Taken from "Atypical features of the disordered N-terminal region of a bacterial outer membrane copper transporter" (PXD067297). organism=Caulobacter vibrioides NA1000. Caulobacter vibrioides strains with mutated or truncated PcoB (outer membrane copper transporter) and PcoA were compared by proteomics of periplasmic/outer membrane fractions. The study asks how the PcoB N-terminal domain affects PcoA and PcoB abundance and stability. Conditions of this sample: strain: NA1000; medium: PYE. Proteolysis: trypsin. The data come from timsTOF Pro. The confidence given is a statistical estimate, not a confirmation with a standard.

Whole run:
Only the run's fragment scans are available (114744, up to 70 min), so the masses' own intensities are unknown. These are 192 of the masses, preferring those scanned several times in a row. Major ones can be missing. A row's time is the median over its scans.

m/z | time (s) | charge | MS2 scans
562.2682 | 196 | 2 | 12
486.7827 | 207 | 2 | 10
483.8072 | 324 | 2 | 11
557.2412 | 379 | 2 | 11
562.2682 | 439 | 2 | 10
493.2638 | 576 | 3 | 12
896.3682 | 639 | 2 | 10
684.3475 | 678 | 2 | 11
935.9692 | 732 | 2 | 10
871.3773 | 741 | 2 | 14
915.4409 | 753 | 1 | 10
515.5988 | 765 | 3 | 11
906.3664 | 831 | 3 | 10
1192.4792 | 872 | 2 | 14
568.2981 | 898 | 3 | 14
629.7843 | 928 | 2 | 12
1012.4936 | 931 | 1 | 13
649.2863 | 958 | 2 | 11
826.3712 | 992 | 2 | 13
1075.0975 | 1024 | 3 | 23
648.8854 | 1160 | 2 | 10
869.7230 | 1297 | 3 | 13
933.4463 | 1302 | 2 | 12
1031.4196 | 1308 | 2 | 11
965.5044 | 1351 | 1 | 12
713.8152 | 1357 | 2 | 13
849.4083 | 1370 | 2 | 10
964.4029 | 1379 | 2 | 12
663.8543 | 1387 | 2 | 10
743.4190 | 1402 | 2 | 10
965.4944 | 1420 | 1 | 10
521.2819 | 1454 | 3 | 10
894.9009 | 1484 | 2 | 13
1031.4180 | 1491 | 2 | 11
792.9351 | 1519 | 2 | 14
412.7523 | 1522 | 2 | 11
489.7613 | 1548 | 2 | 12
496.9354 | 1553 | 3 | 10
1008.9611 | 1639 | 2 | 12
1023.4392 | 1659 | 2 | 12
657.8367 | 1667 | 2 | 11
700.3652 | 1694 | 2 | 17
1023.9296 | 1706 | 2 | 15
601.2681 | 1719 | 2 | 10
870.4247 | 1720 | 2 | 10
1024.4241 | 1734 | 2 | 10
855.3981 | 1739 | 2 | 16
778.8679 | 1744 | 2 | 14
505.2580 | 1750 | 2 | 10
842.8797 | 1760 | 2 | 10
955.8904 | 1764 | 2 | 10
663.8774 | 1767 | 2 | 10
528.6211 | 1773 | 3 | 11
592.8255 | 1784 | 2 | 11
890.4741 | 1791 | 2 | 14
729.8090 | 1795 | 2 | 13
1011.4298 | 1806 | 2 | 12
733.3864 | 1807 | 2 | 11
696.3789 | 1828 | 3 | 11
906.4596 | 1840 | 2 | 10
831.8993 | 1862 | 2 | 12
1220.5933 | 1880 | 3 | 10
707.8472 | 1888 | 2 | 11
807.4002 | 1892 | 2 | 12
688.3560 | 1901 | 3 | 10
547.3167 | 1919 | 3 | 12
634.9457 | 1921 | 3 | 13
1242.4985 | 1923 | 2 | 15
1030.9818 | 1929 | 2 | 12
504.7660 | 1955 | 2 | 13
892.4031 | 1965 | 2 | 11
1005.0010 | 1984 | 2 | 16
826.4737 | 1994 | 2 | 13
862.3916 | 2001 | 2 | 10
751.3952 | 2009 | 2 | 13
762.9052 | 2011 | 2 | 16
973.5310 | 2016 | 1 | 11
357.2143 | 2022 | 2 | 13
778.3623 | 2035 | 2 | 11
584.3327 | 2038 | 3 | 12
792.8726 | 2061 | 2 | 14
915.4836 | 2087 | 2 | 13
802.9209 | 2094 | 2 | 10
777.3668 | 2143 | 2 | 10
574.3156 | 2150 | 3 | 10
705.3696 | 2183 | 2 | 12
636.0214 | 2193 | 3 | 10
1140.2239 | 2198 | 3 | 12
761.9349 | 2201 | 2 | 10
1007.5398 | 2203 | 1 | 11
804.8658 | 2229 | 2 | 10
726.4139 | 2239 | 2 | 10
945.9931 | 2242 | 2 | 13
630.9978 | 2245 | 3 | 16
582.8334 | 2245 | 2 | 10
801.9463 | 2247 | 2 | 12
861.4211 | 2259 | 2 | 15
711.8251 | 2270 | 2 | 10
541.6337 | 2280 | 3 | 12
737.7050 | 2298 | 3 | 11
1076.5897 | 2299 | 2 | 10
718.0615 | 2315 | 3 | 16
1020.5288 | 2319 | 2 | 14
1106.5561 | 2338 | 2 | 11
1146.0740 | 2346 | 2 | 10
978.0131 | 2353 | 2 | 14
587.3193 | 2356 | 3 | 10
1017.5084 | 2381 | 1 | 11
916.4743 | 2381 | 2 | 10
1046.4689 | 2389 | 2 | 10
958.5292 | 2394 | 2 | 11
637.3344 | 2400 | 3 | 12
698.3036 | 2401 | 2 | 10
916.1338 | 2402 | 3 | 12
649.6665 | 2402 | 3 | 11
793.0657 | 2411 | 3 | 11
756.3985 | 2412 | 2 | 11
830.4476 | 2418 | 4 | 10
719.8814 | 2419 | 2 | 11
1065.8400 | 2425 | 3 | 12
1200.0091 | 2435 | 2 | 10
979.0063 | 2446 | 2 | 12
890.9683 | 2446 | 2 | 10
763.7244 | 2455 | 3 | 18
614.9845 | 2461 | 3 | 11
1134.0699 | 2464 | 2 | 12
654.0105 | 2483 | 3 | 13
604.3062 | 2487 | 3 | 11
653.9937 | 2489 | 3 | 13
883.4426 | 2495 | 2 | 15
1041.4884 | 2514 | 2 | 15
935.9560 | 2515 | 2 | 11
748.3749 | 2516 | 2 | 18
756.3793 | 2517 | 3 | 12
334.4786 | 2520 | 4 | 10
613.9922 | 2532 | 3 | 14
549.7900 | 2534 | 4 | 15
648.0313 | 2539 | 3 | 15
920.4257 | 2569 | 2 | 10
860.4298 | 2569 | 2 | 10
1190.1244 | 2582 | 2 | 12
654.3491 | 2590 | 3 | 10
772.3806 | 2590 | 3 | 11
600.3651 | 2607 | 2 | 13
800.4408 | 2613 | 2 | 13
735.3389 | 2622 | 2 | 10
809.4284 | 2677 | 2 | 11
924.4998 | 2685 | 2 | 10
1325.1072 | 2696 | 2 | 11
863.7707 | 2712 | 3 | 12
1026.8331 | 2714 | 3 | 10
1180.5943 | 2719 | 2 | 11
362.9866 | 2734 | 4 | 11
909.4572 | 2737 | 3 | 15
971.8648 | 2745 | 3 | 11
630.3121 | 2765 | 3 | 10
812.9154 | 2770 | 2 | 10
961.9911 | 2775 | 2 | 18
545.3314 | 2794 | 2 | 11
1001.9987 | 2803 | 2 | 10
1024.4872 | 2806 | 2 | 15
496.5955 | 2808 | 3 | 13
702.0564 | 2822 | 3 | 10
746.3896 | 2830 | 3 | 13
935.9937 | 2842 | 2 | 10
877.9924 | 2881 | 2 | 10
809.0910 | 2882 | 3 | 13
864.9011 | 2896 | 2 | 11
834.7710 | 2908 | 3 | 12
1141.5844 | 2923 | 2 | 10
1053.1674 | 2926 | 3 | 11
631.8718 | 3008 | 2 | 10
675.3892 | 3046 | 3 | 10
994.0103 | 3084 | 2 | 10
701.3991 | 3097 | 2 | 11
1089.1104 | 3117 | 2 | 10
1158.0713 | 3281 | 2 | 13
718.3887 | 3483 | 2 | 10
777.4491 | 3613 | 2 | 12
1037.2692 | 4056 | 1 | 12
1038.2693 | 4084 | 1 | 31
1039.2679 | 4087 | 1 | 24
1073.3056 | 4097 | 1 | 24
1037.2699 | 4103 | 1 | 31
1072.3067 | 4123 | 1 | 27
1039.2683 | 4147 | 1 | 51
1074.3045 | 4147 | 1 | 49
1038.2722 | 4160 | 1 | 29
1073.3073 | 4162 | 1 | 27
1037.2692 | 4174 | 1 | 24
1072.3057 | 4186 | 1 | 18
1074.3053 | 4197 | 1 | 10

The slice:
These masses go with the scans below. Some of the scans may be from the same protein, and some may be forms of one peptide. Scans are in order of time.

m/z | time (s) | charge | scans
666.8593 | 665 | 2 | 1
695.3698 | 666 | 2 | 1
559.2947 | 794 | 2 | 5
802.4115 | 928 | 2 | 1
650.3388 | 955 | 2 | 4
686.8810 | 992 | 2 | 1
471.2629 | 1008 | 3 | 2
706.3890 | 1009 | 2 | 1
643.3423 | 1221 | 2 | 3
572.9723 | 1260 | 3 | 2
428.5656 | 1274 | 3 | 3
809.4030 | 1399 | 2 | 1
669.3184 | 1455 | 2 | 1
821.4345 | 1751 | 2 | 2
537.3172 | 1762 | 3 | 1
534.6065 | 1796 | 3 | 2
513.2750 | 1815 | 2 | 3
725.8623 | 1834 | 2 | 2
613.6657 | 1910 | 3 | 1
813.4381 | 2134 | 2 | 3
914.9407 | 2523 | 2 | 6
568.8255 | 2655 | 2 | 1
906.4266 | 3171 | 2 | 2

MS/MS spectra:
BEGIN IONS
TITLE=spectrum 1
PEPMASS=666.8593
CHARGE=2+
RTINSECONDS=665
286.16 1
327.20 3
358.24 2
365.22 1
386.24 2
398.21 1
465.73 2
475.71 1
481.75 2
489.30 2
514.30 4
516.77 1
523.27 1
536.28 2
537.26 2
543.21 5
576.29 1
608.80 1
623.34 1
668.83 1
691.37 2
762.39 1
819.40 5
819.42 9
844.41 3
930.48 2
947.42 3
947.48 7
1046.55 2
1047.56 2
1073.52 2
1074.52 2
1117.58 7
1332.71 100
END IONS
First choice: SKAVQGASDTQLK
Probability correct: 0.99
Protein: Membrane fusion protein (MFP) family protein (rsaE, A0A0H3C6E1)
Fragment assignments: 286.16 [b6²⁺]; 358.24 [a4]; 386.24 [b4]; 465.73 [y9-NH3²⁺]; 489.30 [y4]; 514.30 [b5]; 537.26 [b11²⁺]; 623.34 [y12²⁺]; 691.37 [y6]; 762.39 [y7]; 819.42 [y8]; 844.41 [b9]; 947.48 [y9]; 1046.55 [y10]; 1047.56 [y10 M+1]; 1073.52 [b11]; 1074.52 [b11 M+1]; 1117.58 [y11]; 1332.71 [precursor]

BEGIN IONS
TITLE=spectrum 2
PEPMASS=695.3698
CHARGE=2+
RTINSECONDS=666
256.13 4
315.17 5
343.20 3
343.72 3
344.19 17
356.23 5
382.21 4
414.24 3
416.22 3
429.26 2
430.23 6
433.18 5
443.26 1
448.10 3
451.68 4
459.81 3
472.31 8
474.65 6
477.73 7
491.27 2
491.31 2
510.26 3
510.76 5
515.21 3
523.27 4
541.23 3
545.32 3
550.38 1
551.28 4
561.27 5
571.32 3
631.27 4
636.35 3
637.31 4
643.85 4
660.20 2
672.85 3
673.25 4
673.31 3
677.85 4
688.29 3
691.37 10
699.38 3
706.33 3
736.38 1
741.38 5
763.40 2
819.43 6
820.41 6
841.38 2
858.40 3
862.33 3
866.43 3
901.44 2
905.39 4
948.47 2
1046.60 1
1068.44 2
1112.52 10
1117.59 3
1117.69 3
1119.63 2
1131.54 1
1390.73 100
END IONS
Against scan 1, this peptide measures about 57.02 Da heavier. Recurring here: scan 1's y6, y8 and y11. Moved by the same mass: scan 1's b4 to 443.26, b5 to 571.32, b9 to 901.44.
First choice: SK(cam)AVQGASDTQLK
Probability correct: 0.60
Alternatives: (cam)-SKAVQGASDTQLK (prob. 0.10); something unlisted (prob. 0.30)
Same sequence; the site is what is uncertain.
Protein: Membrane fusion protein (MFP) family protein (rsaE, A0A0H3C6E1), if the peptide is right
Fragment assignments for the leading candidate: 256.13 [b2-NH3]; 344.19 [b3]; 443.26 [b4]; 571.32 [b5]; 691.37 [y6]; 699.38 [b7]; 819.43 [y8]; 901.44 [b9]; 1117.59 [y11]

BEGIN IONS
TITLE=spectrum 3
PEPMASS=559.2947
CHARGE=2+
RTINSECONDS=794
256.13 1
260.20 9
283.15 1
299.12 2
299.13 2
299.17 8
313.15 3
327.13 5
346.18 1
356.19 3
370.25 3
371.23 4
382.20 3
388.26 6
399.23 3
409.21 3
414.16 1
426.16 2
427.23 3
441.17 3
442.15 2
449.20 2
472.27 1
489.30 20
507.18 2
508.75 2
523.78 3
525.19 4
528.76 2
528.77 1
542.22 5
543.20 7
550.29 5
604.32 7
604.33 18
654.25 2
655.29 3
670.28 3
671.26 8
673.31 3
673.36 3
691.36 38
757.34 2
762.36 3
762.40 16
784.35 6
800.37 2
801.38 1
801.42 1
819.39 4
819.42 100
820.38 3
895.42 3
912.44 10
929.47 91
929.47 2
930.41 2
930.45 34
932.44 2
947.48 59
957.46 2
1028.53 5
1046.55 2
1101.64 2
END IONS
Compared with scan 1, this peptide measures about 215.13 Da lighter. Recurring here: that scan's y4, y6, y7, y8, y9 and y10. Moved by the same mass: scan 1's b5 to 299.17 (b3 here).
First choice: AVQGASDTQLK
Probability correct: 0.99
Protein: Membrane fusion protein (MFP) family protein (rsaE, A0A0H3C6E1)
Fragment assignments: 260.20 [y2]; 299.17 [b3]; 346.18 [y6²⁺]; 356.19 [b4]; 370.25 [y3-H2O]; 371.23 [y3-NH3]; 388.26 [y3]; 399.23 [a5]; 427.23 [b5]; 489.30 [y4]; 523.78 [y10²⁺]; 550.29 [precursor-H2O²⁺]; 604.33 [y5]; 673.36 [y6-H2O]; 691.36 [y6]; 762.40 [y7]; 819.42 [y8]; 929.47 [y9-H2O]; 930.45 [y9-NH3]; 947.48 [y9]; 1028.53 [y10-H2O]; 1046.55 [y10]

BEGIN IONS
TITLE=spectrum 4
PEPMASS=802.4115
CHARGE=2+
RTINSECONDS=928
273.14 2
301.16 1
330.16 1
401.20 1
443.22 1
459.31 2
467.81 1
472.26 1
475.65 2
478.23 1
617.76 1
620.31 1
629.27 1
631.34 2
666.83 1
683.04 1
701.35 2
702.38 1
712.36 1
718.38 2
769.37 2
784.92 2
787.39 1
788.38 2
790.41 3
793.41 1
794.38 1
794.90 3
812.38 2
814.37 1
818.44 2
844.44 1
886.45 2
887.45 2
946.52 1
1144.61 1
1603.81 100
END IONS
First choice: AEVTEKEVVASDAQK
Probability correct: 0.75
Alternatives: something unlisted (prob. 0.25)
Protein: Membrane fusion protein (MFP) family protein (rsaE, A0A0H3C6E1), if the peptide is right
Fragment assignments: 401.20 [b4]; 443.22 [y4-H2O]; 701.35 [y7-NH3]; 702.38 [y13²⁺]; 718.38 [y7]; 769.37 [b7-H2O]; 787.39 [b7]; 793.41 [precursor-H2O²⁺]; 886.45 [b8]; 887.45 [b8 M+1]; 1603.81 [precursor]

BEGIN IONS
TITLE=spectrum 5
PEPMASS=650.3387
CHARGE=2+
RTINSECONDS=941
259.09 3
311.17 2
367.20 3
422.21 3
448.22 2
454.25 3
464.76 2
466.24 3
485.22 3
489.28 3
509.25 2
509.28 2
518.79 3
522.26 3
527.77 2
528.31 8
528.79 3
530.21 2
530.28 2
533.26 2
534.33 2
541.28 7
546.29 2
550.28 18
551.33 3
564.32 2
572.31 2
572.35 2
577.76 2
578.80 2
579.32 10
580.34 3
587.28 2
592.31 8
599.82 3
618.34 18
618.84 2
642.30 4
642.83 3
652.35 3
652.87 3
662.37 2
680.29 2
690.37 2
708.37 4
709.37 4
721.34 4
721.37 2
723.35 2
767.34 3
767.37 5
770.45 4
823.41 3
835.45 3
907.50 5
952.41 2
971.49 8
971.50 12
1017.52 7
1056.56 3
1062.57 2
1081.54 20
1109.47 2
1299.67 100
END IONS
First choice: TVQHLEGGM(ox)LAK
Probability correct: 0.99
Protein: Membrane fusion protein (MFP) family protein (rsaE, A0A0H3C6E1)
Fragment assignments: 311.17 [b3-H2O]; 466.24 [b4]; 528.31 [y6-CH4SO]; 533.26 [b10-NH3²⁺]; 541.28 [y10-H2O²⁺]; 550.28 [y10²⁺]; 551.33 [a5]; 579.32 [b5]; 592.31 [y6]; 599.82 [y11²⁺]; 618.34 [precursor-CH4SO²⁺]; 708.37 [b6]; 907.50 [y9-CH4SO]; 952.41 [b9-NH3]; 971.50 [y9]; 1081.54 [y10-H2O]; 1299.67 [precursor]

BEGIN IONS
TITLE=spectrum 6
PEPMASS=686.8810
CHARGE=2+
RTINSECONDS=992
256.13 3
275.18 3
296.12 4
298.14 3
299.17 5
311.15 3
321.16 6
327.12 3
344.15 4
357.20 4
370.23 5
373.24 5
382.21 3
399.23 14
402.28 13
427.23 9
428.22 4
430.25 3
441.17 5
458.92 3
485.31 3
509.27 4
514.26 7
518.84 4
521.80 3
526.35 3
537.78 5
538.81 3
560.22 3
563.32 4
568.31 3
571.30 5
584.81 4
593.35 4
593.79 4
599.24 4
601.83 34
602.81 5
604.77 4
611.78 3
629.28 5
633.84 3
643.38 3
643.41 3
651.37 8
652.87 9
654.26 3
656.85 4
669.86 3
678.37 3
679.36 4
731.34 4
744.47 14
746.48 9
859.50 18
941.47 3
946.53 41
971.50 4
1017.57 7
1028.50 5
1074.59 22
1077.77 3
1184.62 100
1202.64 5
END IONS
Relative to scan 3, this peptide measures about 255.17 Da heavier. Shared peaks include scan 3's b3 and b5. Shifted by that mass: that scan's y3 to 643.41 (y5 here), y4 to 744.47 (y6 here), y5 to 859.50 (y7 here), y6 to 946.53 (y8 here), y7 to 1017.57 (y9 here).
First choice: AVQGASDTQLKVR
Probability correct: 0.99
Protein: Membrane fusion protein (MFP) family protein (rsaE, A0A0H3C6E1)
Fragment assignments: 299.17 [b3]; 344.15 [internal QGAS]; 402.28 [y3]; 427.23 [b5]; 430.25 [y7²⁺]; 514.26 [b6]; 601.83 [y11²⁺]; 629.28 [b7]; 643.41 [y5]; 651.37 [y12²⁺]; 678.37 [precursor-NH3²⁺]; 744.47 [y6]; 859.50 [y7]; 946.53 [y8]; 1017.57 [y9]; 1074.59 [y10]; 1184.62 [y11-H2O]; 1202.64 [y11]

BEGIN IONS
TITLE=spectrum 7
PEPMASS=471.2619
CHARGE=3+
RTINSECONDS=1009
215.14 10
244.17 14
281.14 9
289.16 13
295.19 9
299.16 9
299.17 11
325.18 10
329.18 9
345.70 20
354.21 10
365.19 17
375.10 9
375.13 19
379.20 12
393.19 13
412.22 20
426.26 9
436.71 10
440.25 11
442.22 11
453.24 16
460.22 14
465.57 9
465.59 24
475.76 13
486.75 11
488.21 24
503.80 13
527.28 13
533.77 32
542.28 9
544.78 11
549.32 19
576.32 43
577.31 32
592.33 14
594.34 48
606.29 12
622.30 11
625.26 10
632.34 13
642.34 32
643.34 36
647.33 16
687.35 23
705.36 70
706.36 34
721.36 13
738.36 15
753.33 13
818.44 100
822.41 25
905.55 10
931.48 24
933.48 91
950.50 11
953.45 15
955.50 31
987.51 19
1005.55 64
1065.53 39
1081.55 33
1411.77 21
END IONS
First choice: KTVQHLEGGMLAK
Probability correct: 0.99
Protein: Membrane fusion protein (MFP) family protein (rsaE, A0A0H3C6E1)
Fragment assignments: 289.16 [b5-NH3²⁺]; 345.70 [b6-NH3²⁺]; 354.21 [b6²⁺]; 365.19 [internal VQH]; 375.13 [internal EGGM]; 440.25 [b4-NH3]; 465.59 [precursor-NH3³⁺]; 475.76 [b9²⁺]; 533.77 [y10-NH3²⁺]; 542.28 [y10²⁺]; 576.32 [y6]; 577.31 [b5-NH3]; 594.34 [b5]; 642.34 [y12²⁺]; 687.35 [y7-H2O]; 705.36 [y7]; 818.44 [y8]; 933.48 [b9-NH3]; 950.50 [b9]; 955.50 [y9]; 1081.55 [b10]; 1411.77 [precursor]

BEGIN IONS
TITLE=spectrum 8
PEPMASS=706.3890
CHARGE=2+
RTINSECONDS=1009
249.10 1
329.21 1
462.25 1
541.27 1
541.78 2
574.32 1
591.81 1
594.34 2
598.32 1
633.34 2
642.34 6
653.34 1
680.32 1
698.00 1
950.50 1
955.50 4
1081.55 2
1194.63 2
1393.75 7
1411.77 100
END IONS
The same neutral mass as scan 7, in a different charge state and at about the same time. Shared peaks include scan 7's b5, b9, b10, y9 and y12²⁺.
First choice: KTVQHLEGGMLAK
Probability correct: 0.99
Protein: Membrane fusion protein (MFP) family protein (rsaE, A0A0H3C6E1)
Fragment assignments: 329.21 [b3]; 541.27 [b10²⁺]; 591.81 [y11²⁺]; 594.34 [b5]; 633.34 [b12²⁺]; 642.34 [y12²⁺]; 950.50 [b9]; 955.50 [y9]; 1081.55 [b10]; 1194.63 [b11]; 1411.77 [precursor]

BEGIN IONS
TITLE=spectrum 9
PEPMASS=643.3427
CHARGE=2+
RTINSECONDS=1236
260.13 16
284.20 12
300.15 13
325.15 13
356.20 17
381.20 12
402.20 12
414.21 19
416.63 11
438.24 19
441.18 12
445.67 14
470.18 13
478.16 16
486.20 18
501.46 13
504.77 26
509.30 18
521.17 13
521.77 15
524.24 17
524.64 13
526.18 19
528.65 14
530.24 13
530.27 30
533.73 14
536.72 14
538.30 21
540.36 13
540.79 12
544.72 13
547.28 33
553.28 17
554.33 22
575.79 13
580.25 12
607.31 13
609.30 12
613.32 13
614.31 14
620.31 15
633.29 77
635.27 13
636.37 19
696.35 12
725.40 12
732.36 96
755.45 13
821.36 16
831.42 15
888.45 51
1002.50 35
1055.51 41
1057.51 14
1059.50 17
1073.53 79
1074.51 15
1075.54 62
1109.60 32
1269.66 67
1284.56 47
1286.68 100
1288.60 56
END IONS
First choice: VIANGVVSAEGNR
Probability correct: 0.99
Protein: Membrane fusion protein (MFP) family protein (rsaE, A0A0H3C6E1)
Fragment assignments: 284.20 [b3]; 438.24 [b5-NH3]; 554.33 [b6]; 633.29 [y6]; 636.37 [b7-NH3]; 732.36 [y7]; 831.42 [y8]; 888.45 [y9]; 1002.50 [y10]; 1055.51 [y11-H2O]; 1073.53 [y11]

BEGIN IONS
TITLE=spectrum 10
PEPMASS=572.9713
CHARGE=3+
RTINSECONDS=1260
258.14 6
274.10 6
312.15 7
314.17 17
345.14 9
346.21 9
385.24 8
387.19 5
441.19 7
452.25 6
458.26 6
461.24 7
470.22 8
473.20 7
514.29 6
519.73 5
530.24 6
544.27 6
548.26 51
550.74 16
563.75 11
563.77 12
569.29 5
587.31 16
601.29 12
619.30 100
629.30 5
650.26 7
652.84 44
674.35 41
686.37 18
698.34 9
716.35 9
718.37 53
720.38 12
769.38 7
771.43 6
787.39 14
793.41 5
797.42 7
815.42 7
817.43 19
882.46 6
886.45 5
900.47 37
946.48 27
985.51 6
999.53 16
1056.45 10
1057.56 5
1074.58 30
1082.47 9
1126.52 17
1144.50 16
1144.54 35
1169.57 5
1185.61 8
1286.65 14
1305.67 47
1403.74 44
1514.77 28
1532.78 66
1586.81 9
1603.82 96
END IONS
First choice: LAEVTEKEVVASDAQK
Probability correct: 0.99
Protein: Membrane fusion protein (MFP) family protein (rsaE, A0A0H3C6E1)
Fragment assignments: 258.14 [y2-NH3]; 274.10 [internal ASD]; 314.17 [b3]; 345.14 [internal ASDA]; 346.21 [y3]; 461.24 [y4]; 514.29 [b5]; 548.26 [y5]; 601.29 [y6-H2O]; 619.30 [y6]; 652.84 [y12²⁺]; 686.37 [b13²⁺]; 718.37 [y7]; 771.43 [b7]; 793.41 [y15-H2O²⁺]; 817.43 [y8]; 882.46 [b8-H2O]; 900.47 [b8]; 946.48 [y9]; 999.53 [b9]; 1057.56 [y10-NH3]; 1074.58 [y10]; 1185.61 [y11-H2O]; 1286.65 [y12-H2O]; 1403.74 [y13]; 1514.77 [y14-H2O]; 1532.78 [y14]; 1586.81 [y15-NH3]; 1603.82 [y15]

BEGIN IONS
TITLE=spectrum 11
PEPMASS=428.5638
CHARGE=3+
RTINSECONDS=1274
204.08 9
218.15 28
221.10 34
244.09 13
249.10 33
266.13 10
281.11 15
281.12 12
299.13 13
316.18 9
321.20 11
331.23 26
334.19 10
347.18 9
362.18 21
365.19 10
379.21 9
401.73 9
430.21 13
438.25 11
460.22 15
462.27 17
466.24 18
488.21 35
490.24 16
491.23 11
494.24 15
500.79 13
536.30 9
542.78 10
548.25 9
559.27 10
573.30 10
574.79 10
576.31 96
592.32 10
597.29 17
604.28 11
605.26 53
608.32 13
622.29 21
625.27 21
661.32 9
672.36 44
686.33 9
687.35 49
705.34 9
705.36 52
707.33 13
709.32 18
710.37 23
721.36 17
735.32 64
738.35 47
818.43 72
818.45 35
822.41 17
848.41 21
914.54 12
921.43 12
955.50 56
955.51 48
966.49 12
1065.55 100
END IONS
Against scan 5, this peptide measures about 15.99 Da lighter. The peaks in common include scan 5's b4. Moved by the same mass: scan 5's y6 to 576.31, y9 to 955.51.
First choice: TVQHLEGGMLAK
Probability correct: 0.99
Protein: Membrane fusion protein (MFP) family protein (rsaE, A0A0H3C6E1)
Fragment assignments: 218.15 [y2]; 244.09 [internal EGG]; 331.23 [y3]; 379.21 [internal QHL]; 438.25 [a4]; 462.27 [y4]; 466.24 [b4]; 576.31 [y6]; 687.35 [y7-H2O]; 705.36 [y7]; 818.45 [y8]; 822.41 [b8]; 955.51 [y9]; 1065.55 [y10-H2O]

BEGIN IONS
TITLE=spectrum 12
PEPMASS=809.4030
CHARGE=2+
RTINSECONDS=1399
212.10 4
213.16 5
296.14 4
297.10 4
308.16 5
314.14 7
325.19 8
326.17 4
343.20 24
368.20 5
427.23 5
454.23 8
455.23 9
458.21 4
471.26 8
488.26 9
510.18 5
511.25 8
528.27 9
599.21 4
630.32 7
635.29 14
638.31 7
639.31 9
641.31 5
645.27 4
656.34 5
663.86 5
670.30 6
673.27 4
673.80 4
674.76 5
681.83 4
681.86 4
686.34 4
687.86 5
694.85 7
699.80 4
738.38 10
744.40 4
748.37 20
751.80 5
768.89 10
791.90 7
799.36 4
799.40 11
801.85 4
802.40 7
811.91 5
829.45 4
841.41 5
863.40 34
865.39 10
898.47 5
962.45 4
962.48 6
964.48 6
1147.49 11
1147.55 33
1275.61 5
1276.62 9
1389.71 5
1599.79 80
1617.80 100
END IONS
First choice: QTIQGQVDLM(ox)NAQR
Probability correct: 0.99
Protein: Membrane fusion protein (MFP) family protein (rsaE, A0A0H3C6E1)
Fragment assignments: 212.10 [b2-H2O]; 325.19 [b3-H2O]; 326.17 [b3-NH3]; 343.20 [b3]; 427.23 [internal IQGQ]; 454.23 [b4-NH3]; 471.26 [b4]; 488.26 [y4]; 511.25 [b5-NH3]; 528.27 [b5]; 635.29 [y5]; 638.31 [y11²⁺]; 639.31 [b6-NH3]; 656.34 [b6]; 686.34 [y12-NH3²⁺]; 694.85 [y12²⁺]; 738.38 [b7-NH3]; 748.37 [y6]; 863.40 [y7]; 962.48 [y8]; 1147.55 [y10]; 1275.61 [y11]; 1617.80 [precursor]

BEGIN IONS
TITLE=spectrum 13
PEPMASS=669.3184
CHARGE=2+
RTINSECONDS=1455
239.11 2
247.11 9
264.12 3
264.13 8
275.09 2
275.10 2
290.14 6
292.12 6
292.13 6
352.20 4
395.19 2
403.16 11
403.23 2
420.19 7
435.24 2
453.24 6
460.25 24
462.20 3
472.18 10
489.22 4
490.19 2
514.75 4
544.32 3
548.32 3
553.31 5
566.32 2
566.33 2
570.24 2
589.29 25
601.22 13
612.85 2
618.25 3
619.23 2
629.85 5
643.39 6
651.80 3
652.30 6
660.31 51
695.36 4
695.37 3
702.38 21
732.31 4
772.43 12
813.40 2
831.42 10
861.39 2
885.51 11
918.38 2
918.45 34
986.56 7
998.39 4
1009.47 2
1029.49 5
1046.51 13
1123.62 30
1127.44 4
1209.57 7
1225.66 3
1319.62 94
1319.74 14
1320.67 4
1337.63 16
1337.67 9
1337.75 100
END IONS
First choice: QYQSEIEGIDR
Probability correct: 0.99
Protein: Membrane fusion protein (MFP) family protein (rsaE, A0A0H3C6E1)
Fragment assignments: 264.13 [a2]; 275.10 [b2-NH3]; 290.14 [y2]; 292.13 [b2]; 403.16 [b3-NH3]; 403.23 [y3]; 420.19 [b3]; 460.25 [y4]; 490.19 [b4-NH3]; 514.75 [y9-H2O²⁺]; 589.29 [y5]; 618.25 [b5-H2O]; 619.23 [b5-NH3]; 660.31 [precursor-H2O²⁺]; 702.38 [y6]; 732.31 [b6-NH3]; 813.40 [y7-H2O]; 831.42 [y7]; 918.38 [b8-NH3]; 918.45 [y8]; 1029.49 [y9-NH3]; 1046.51 [y9]; 1209.57 [y10]; 1337.63 [precursor]

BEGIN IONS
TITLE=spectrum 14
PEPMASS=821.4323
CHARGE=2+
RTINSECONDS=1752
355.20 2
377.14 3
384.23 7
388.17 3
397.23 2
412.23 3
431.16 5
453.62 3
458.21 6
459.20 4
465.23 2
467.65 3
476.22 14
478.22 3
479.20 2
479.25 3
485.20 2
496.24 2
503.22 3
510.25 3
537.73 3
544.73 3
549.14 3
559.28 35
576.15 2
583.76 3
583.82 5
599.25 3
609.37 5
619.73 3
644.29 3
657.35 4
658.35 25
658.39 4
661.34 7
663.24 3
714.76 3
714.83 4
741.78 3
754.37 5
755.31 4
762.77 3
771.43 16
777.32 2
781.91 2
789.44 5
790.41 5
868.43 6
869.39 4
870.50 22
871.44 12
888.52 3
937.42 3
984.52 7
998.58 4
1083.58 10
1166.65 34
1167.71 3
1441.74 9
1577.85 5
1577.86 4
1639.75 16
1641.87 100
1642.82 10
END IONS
First choice: VTAGM(ox)PAQVIVPTGER
Probability correct: 0.99
Protein: Membrane fusion protein (MFP) family protein (rsaE, A0A0H3C6E1)
Fragment assignments: 355.20 [internal VPTG]; 458.21 [b5-H2O]; 476.22 [b5]; 559.28 [y5]; 583.82 [y11²⁺]; 644.29 [b7]; 657.35 [y12²⁺]; 658.35 [y6]; 754.37 [b8-H2O]; 771.43 [y7]; 789.44 [precursor-CH4SO²⁺]; 870.50 [y8]; 871.44 [b9]; 984.52 [b10]; 998.58 [y9]; 1083.58 [b11]; 1166.65 [y11]; 1441.74 [y14]; 1641.87 [precursor]

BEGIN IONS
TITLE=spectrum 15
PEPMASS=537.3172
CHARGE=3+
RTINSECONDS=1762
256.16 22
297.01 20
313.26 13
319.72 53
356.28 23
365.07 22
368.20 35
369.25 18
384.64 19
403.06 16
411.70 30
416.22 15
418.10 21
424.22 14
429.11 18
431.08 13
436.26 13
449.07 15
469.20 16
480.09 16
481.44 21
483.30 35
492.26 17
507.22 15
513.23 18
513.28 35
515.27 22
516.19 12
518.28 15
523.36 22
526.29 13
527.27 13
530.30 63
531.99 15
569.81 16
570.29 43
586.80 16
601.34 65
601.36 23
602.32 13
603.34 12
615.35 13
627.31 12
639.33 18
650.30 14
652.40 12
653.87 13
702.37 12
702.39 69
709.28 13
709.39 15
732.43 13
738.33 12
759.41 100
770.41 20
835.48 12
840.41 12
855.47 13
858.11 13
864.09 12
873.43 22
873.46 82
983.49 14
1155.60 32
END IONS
First choice: IKIVSPVNGTAQNLR
Probability correct: 0.90
Protein: Membrane fusion protein (MFP) family protein (rsaE, A0A0H3C6E1)
Fragment assignments: 319.72 [b6²⁺]; 369.25 [b7²⁺]; 513.28 [y4-NH3]; 523.36 [b5-H2O]; 526.29 [y10-H2O²⁺]; 530.30 [y4]; 569.81 [y11-H2O²⁺]; 570.29 [y11-NH3²⁺]; 601.34 [y5]; 702.39 [y6]; 759.41 [y7]; 873.46 [y8]

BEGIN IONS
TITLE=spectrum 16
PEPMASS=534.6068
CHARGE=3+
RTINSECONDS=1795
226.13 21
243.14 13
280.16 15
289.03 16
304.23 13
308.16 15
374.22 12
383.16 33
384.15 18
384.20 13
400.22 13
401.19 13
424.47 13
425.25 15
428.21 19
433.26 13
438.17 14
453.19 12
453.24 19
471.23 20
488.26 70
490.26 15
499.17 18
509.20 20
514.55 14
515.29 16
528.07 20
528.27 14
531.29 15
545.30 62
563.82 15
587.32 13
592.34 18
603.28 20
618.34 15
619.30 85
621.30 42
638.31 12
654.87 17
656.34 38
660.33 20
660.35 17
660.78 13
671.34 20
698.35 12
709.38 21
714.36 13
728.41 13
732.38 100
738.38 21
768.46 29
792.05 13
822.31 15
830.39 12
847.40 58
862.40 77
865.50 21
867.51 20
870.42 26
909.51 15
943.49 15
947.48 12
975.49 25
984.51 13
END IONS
Relative to scan 12, this peptide measures about 15.99 Da lighter. Recurring here: scan 12's b5, b6 and y4. Moved by the same mass: scan 12's y5 to 619.30, y6 to 732.38, y7 to 847.40.
First choice: QTIQGQVDLMNAQR
Probability correct: 0.99
Protein: Membrane fusion protein (MFP) family protein (rsaE, A0A0H3C6E1)
Fragment assignments: 374.22 [y3]; 400.22 [internal TIQG]; 453.24 [b4-H2O]; 471.23 [y4-NH3]; 488.26 [y4]; 528.27 [b5]; 619.30 [y5]; 621.30 [y11-H2O²⁺]; 656.34 [b6]; 732.38 [y6]; 738.38 [b7-NH3]; 830.39 [y7-NH3]; 847.40 [y7]; 870.42 [b8]

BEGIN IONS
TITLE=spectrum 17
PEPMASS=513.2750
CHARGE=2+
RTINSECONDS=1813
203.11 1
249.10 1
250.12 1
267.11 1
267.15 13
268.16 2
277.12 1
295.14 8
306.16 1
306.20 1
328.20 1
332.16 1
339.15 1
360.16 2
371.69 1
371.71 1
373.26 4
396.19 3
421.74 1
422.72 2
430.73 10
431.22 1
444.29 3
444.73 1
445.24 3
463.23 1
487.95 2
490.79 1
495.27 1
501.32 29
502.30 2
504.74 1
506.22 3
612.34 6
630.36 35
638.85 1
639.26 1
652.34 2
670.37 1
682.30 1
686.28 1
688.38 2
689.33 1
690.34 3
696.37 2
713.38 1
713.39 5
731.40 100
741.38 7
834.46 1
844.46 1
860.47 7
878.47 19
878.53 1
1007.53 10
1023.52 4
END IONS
First choice: FFTEGAVVR
Probability correct: 0.99
Protein: Membrane fusion protein (MFP) family protein (rsaE, A0A0H3C6E1)
Fragment assignments: 267.15 [a2]; 295.14 [b2]; 373.26 [y3]; 396.19 [b3]; 430.73 [y8-H2O²⁺]; 444.29 [y4]; 501.32 [y5]; 612.34 [y6-H2O]; 630.36 [y6]; 713.39 [y7-H2O]; 731.40 [y7]; 860.47 [y8-H2O]; 878.47 [y8]

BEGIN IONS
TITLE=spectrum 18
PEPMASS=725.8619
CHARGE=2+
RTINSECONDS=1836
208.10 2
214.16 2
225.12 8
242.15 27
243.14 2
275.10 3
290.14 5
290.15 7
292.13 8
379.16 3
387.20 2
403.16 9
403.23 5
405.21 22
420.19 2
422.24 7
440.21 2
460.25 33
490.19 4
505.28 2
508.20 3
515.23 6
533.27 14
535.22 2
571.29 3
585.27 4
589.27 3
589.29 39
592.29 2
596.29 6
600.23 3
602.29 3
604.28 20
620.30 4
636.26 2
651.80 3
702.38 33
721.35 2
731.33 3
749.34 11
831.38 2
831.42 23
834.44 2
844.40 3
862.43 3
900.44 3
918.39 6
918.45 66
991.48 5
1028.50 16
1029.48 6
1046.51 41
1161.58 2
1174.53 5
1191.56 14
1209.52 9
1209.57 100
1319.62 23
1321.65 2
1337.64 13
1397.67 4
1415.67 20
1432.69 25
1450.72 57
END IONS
Relative to scan 13, the neutral mass is about 113.09 Da heavier. Shared peaks include scan 13's y3, y4, y5, y6, y7, y8, y9 and y10. Shifted by that mass: that scan's b2 to 405.21 (b3 here), b3 to 533.27 (b4 here).
First choice: LQYQSEIEGIDR
Probability correct: 0.99
Protein: Membrane fusion protein (MFP) family protein (rsaE, A0A0H3C6E1)
Fragment assignments: 214.16 [a2]; 225.12 [b2-NH3]; 242.15 [b2]; 290.15 [y2]; 292.13 [internal QY]; 379.16 [internal YQS]; 387.20 [b3-H2O]; 403.23 [y3]; 405.21 [b3]; 420.19 [internal QYQ]; 460.25 [y4]; 505.28 [a4]; 508.20 [internal YQSE]; 533.27 [b4]; 571.29 [y5-H2O]; 589.29 [y5]; 596.29 [y10-H2O²⁺]; 602.29 [b5-H2O]; 620.30 [b5]; 702.38 [y6]; 721.35 [a6]; 731.33 [b6-H2O]; 749.34 [b6]; 831.42 [y7]; 834.44 [a7]; 862.43 [b7]; 900.44 [y8-H2O]; 918.45 [y8]; 991.48 [b8]; 1028.50 [y9-H2O]; 1029.48 [y9-NH3]; 1046.51 [y9]; 1161.58 [b10]; 1191.56 [y10-H2O]; 1209.57 [y10]; 1319.62 [y11-H2O]; 1337.64 [y11]; 1450.72 [precursor]

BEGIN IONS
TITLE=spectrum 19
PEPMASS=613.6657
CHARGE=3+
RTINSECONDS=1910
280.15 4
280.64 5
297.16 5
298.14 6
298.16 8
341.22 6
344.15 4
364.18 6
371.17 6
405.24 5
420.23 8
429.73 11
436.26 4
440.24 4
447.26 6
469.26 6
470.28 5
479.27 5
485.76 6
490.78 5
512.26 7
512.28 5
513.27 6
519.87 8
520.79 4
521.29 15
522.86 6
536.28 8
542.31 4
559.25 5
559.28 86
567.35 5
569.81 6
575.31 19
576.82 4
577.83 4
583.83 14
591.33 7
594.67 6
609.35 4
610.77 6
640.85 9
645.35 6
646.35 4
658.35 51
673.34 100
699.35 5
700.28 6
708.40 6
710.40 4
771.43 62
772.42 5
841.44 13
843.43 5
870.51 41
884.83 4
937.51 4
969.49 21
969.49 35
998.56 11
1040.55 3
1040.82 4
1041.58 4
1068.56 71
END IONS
Against scan 14, this peptide measures about 197.13 Da heavier. The peaks in common include scan 14's y5, y6, y7, y8, y9 and y11²⁺. Shifted by that mass: that scan's b5 to 673.34 (b7 here), b7 to 841.44 (b9 here), b9 to 1068.56 (b11 here).
First choice: GRVTAGMPAQVIVPTGER
Probability correct: 0.90
Protein: Membrane fusion protein (MFP) family protein (rsaE, A0A0H3C6E1)
Fragment assignments: 297.16 [internal PAQ]; 341.22 [internal QVI]; 344.15 [y3-NH3]; 490.78 [y9-H2O²⁺]; 542.31 [b6]; 559.28 [y5]; 575.31 [y11-NH3²⁺]; 583.83 [y11²⁺]; 591.33 [b12²⁺]; 640.85 [b13²⁺]; 645.35 [a7]; 658.35 [y6]; 673.34 [b7]; 771.43 [y7]; 841.44 [b9]; 870.51 [y8]; 969.49 [b10]; 998.56 [y9]; 1068.56 [b11]

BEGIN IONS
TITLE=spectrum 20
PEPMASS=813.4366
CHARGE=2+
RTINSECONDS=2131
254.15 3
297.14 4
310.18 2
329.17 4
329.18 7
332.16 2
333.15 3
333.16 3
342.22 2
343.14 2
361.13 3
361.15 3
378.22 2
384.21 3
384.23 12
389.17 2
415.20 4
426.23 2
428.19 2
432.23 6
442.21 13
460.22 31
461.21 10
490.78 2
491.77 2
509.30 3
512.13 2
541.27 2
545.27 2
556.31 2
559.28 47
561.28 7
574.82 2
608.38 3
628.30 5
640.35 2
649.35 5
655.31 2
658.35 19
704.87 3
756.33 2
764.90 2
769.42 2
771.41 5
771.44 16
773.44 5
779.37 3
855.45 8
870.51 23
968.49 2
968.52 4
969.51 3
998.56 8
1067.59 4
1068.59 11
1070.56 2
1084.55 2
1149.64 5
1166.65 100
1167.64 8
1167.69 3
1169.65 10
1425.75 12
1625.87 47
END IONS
Compared with scan 14, the neutral mass is about 15.99 Da lighter. Shared peaks include that scan's y5, y6, y7, y8, y9 and y11. Shifted by that mass: that scan's b5 to 460.22, b7 to 628.30, b9 to 855.45, b10 to 968.52, b11 to 1067.59.
First choice: VTAGMPAQVIVPTGER
Probability correct: 0.99
Protein: Membrane fusion protein (MFP) family protein (rsaE, A0A0H3C6E1)
Fragment assignments: 254.15 [b3-H2O]; 329.18 [b4]; 361.15 [internal TAGM]; 432.23 [a5]; 442.21 [b5-H2O]; 460.22 [b5]; 490.78 [y9-H2O²⁺]; 541.27 [y5-H2O]; 559.28 [y5]; 574.82 [y11-H2O²⁺]; 608.38 [internal PAQVIV]; 628.30 [b7]; 640.35 [y6-H2O]; 649.35 [y12²⁺]; 658.35 [y6]; 704.87 [y14-NH3²⁺]; 771.44 [y7]; 855.45 [b9]; 870.51 [y8]; 968.52 [b10]; 998.56 [y9]; 1067.59 [b11]; 1149.64 [y11-NH3]; 1166.65 [y11]; 1425.75 [y14]; 1625.87 [precursor]

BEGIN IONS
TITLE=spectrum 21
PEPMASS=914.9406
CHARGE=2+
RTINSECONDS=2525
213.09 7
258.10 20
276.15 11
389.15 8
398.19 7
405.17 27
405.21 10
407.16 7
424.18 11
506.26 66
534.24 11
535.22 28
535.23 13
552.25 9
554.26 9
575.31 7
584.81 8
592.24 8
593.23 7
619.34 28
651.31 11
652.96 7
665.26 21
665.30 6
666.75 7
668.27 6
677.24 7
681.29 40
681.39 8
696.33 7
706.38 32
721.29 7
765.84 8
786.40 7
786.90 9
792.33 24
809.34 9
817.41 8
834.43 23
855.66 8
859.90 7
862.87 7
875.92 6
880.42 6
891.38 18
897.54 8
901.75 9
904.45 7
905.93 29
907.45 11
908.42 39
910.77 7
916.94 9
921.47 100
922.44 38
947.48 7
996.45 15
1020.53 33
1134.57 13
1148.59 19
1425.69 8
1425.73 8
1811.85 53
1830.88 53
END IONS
First choice: QEFFEQVSQSITETR
Probability correct: 0.99
Protein: Membrane fusion protein (MFP) family protein (rsaE, A0A0H3C6E1)
Fragment assignments: 405.21 [y3]; 506.26 [y4]; 535.22 [b4-NH3]; 552.25 [b4]; 619.34 [y5]; 681.29 [b5]; 706.38 [y6]; 786.40 [y13²⁺]; 786.90 [y13²⁺ M+1]; 792.33 [b6-NH3]; 809.34 [b6]; 817.41 [y7-NH3]; 834.43 [y7]; 880.42 [a7]; 891.38 [b7-NH3]; 904.45 [y8-NH3]; 905.93 [precursor-H2O²⁺]; 908.42 [b7]; 921.47 [y8]; 1020.53 [y9]; 1148.59 [y10]

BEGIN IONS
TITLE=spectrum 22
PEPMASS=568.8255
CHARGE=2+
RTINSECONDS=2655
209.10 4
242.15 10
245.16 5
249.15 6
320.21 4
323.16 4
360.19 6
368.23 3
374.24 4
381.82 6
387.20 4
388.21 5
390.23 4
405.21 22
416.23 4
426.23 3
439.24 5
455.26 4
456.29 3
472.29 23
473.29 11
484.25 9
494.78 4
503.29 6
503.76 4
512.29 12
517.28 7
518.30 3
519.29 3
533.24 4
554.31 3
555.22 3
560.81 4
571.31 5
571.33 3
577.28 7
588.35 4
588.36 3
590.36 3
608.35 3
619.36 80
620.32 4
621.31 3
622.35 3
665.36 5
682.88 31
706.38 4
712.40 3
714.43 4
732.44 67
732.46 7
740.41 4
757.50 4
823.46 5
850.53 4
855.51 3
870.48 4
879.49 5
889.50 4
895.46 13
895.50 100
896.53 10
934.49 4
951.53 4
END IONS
First choice: LQYLFSPLR
Probability correct: 0.99
Protein: Membrane fusion protein (MFP) family protein (rsaE, A0A0H3C6E1)
Fragment assignments: 242.15 [b2]; 368.23 [y3-NH3]; 387.20 [b3-H2O]; 405.21 [b3]; 439.24 [y7-H2O²⁺]; 455.26 [y4-NH3]; 472.29 [y4]; 503.29 [y8-H2O²⁺]; 512.29 [y8²⁺]; 518.30 [b4]; 619.36 [y5]; 665.36 [b5]; 714.43 [y6-H2O]; 732.44 [y6]; 895.50 [y7]

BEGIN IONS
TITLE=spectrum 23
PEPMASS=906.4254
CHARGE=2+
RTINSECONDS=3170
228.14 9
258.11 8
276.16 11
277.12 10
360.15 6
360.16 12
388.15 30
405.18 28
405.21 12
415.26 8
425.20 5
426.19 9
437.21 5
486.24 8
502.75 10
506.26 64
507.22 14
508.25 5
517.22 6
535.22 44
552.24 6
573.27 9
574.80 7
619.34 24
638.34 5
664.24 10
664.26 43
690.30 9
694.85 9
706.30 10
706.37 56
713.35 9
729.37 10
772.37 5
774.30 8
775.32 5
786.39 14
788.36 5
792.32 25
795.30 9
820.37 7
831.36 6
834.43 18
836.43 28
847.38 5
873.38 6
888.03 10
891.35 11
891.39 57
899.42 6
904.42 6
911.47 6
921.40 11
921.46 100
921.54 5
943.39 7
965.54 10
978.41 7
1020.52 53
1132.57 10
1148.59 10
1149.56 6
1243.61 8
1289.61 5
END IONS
Against scan 21, this peptide measures about 17.03 Da lighter. Recurring here: scan 21's y4, y5, y6, y7, y8, y9, y10 and y13²⁺. Moved by the same mass: that scan's b4 to 535.22, b5 to 664.26, b6 to 792.32, b7 to 891.39.
First choice: (pyro)-QEFFEQVSQSITETR
Probability correct: 0.99
Protein: Membrane fusion protein (MFP) family protein (rsaE, A0A0H3C6E1)
Fragment assignments: 228.14 [internal QV]; 258.11 [internal EQ]; 277.12 [internal EF]; 360.15 [a3]; 388.15 [b3]; 405.21 [y3]; 506.26 [y4]; 507.22 [a4]; 535.22 [b4]; 552.24 [internal FFEQ]; 574.80 [y10²⁺]; 619.34 [y5]; 664.26 [b5]; 706.37 [y6]; 774.30 [b6-H2O]; 786.39 [y13²⁺]; 792.32 [b6]; 834.43 [y7]; 873.38 [b7-H2O]; 891.39 [b7]; 904.42 [y8-NH3]; 921.46 [y8]; 978.41 [b8]; 1020.52 [y9]; 1148.59 [y10]

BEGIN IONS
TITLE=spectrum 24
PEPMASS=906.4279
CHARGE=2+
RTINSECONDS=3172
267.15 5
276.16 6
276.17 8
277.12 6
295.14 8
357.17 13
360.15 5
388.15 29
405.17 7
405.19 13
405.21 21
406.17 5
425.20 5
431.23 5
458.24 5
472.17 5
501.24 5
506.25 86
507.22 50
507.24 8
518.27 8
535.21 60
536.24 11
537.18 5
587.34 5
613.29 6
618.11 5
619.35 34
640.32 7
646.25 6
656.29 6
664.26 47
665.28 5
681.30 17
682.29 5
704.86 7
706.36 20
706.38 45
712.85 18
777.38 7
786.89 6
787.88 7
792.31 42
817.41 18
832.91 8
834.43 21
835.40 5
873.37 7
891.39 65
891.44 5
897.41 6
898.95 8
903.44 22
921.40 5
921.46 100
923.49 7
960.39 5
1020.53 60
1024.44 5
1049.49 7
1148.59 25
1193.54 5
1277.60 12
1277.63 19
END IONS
The same precursor as scan 23 and at about the same time. Shared peaks include scan 23's y3, y4, y5, y6, y7, y8, y9 and y10.
First choice: (pyro)-QEFFEQVSQSITETR
Probability correct: 0.99
Protein: Membrane fusion protein (MFP) family protein (rsaE, A0A0H3C6E1)
Fragment assignments: 267.15 [internal FF-CO]; 276.16 [y2]; 295.14 [internal FF]; 357.17 [internal EQV]; 360.15 [a3]; 388.15 [b3]; 405.17 [internal FEQ]; 405.21 [y3]; 506.25 [y4]; 507.22 [a4]; 535.21 [b4]; 619.35 [y5]; 646.25 [b5-H2O]; 664.26 [b5]; 706.38 [y6]; 712.85 [y12²⁺]; 777.38 [y13-H2O²⁺]; 792.31 [b6]; 817.41 [y7-NH3]; 834.43 [y7]; 873.37 [b7-H2O]; 891.39 [b7]; 897.41 [precursor-H2O²⁺]; 903.44 [y8-H2O]; 921.46 [y8]; 960.39 [b8-H2O]; 1020.53 [y9]; 1148.59 [y10]; 1277.63 [y11]

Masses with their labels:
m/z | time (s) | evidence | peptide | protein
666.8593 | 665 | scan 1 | SKAVQGASDTQLK | rsaE
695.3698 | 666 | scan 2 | SK(cam)AVQGASDTQLK (uncertain) | rsaE, if the peptide is right
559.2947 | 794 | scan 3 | AVQGASDTQLK | rsaE
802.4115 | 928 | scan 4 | AEVTEKEVVASDAQK (uncertain) | rsaE, if the peptide is right
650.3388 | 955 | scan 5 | TVQHLEGGM(ox)LAK | rsaE
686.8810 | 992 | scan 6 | AVQGASDTQLKVR | rsaE
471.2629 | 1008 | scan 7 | KTVQHLEGGMLAK | rsaE
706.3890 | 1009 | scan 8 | KTVQHLEGGMLAK | rsaE
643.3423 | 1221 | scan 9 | VIANGVVSAEGNR | rsaE
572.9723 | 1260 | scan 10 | LAEVTEKEVVASDAQK | rsaE
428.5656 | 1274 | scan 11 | TVQHLEGGMLAK | rsaE
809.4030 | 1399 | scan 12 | QTIQGQVDLM(ox)NAQR | rsaE
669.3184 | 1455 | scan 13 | QYQSEIEGIDR | rsaE
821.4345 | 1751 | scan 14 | VTAGM(ox)PAQVIVPTGER | rsaE
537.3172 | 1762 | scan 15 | IKIVSPVNGTAQNLR | rsaE
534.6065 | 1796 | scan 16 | QTIQGQVDLMNAQR | rsaE
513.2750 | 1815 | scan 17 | FFTEGAVVR | rsaE
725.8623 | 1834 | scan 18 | LQYQSEIEGIDR | rsaE
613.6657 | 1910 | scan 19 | GRVTAGMPAQVIVPTGER | rsaE
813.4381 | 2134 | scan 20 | VTAGMPAQVIVPTGER | rsaE
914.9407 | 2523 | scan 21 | QEFFEQVSQSITETR | rsaE
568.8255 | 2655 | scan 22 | LQYLFSPLR | rsaE
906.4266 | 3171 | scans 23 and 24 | (pyro)-QEFFEQVSQSITETR | rsaE

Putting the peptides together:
- Scans 1, 3, 5, 6, 7, 8, 9, 10, 11, 12, 13, 14, 15, 16, 17, 18, 19, 20, 21, 22, 23 and 24: 16 peptides of Membrane fusion protein (MFP) family protein (rsaE, A0A0H3C6E1). These scans cover residues 44-69, 154-179, 234-248, 252-266, 269-284, 286-309, 398-415 and 418-426 of its 436 residues. Scans 2 and 4 may belong here too.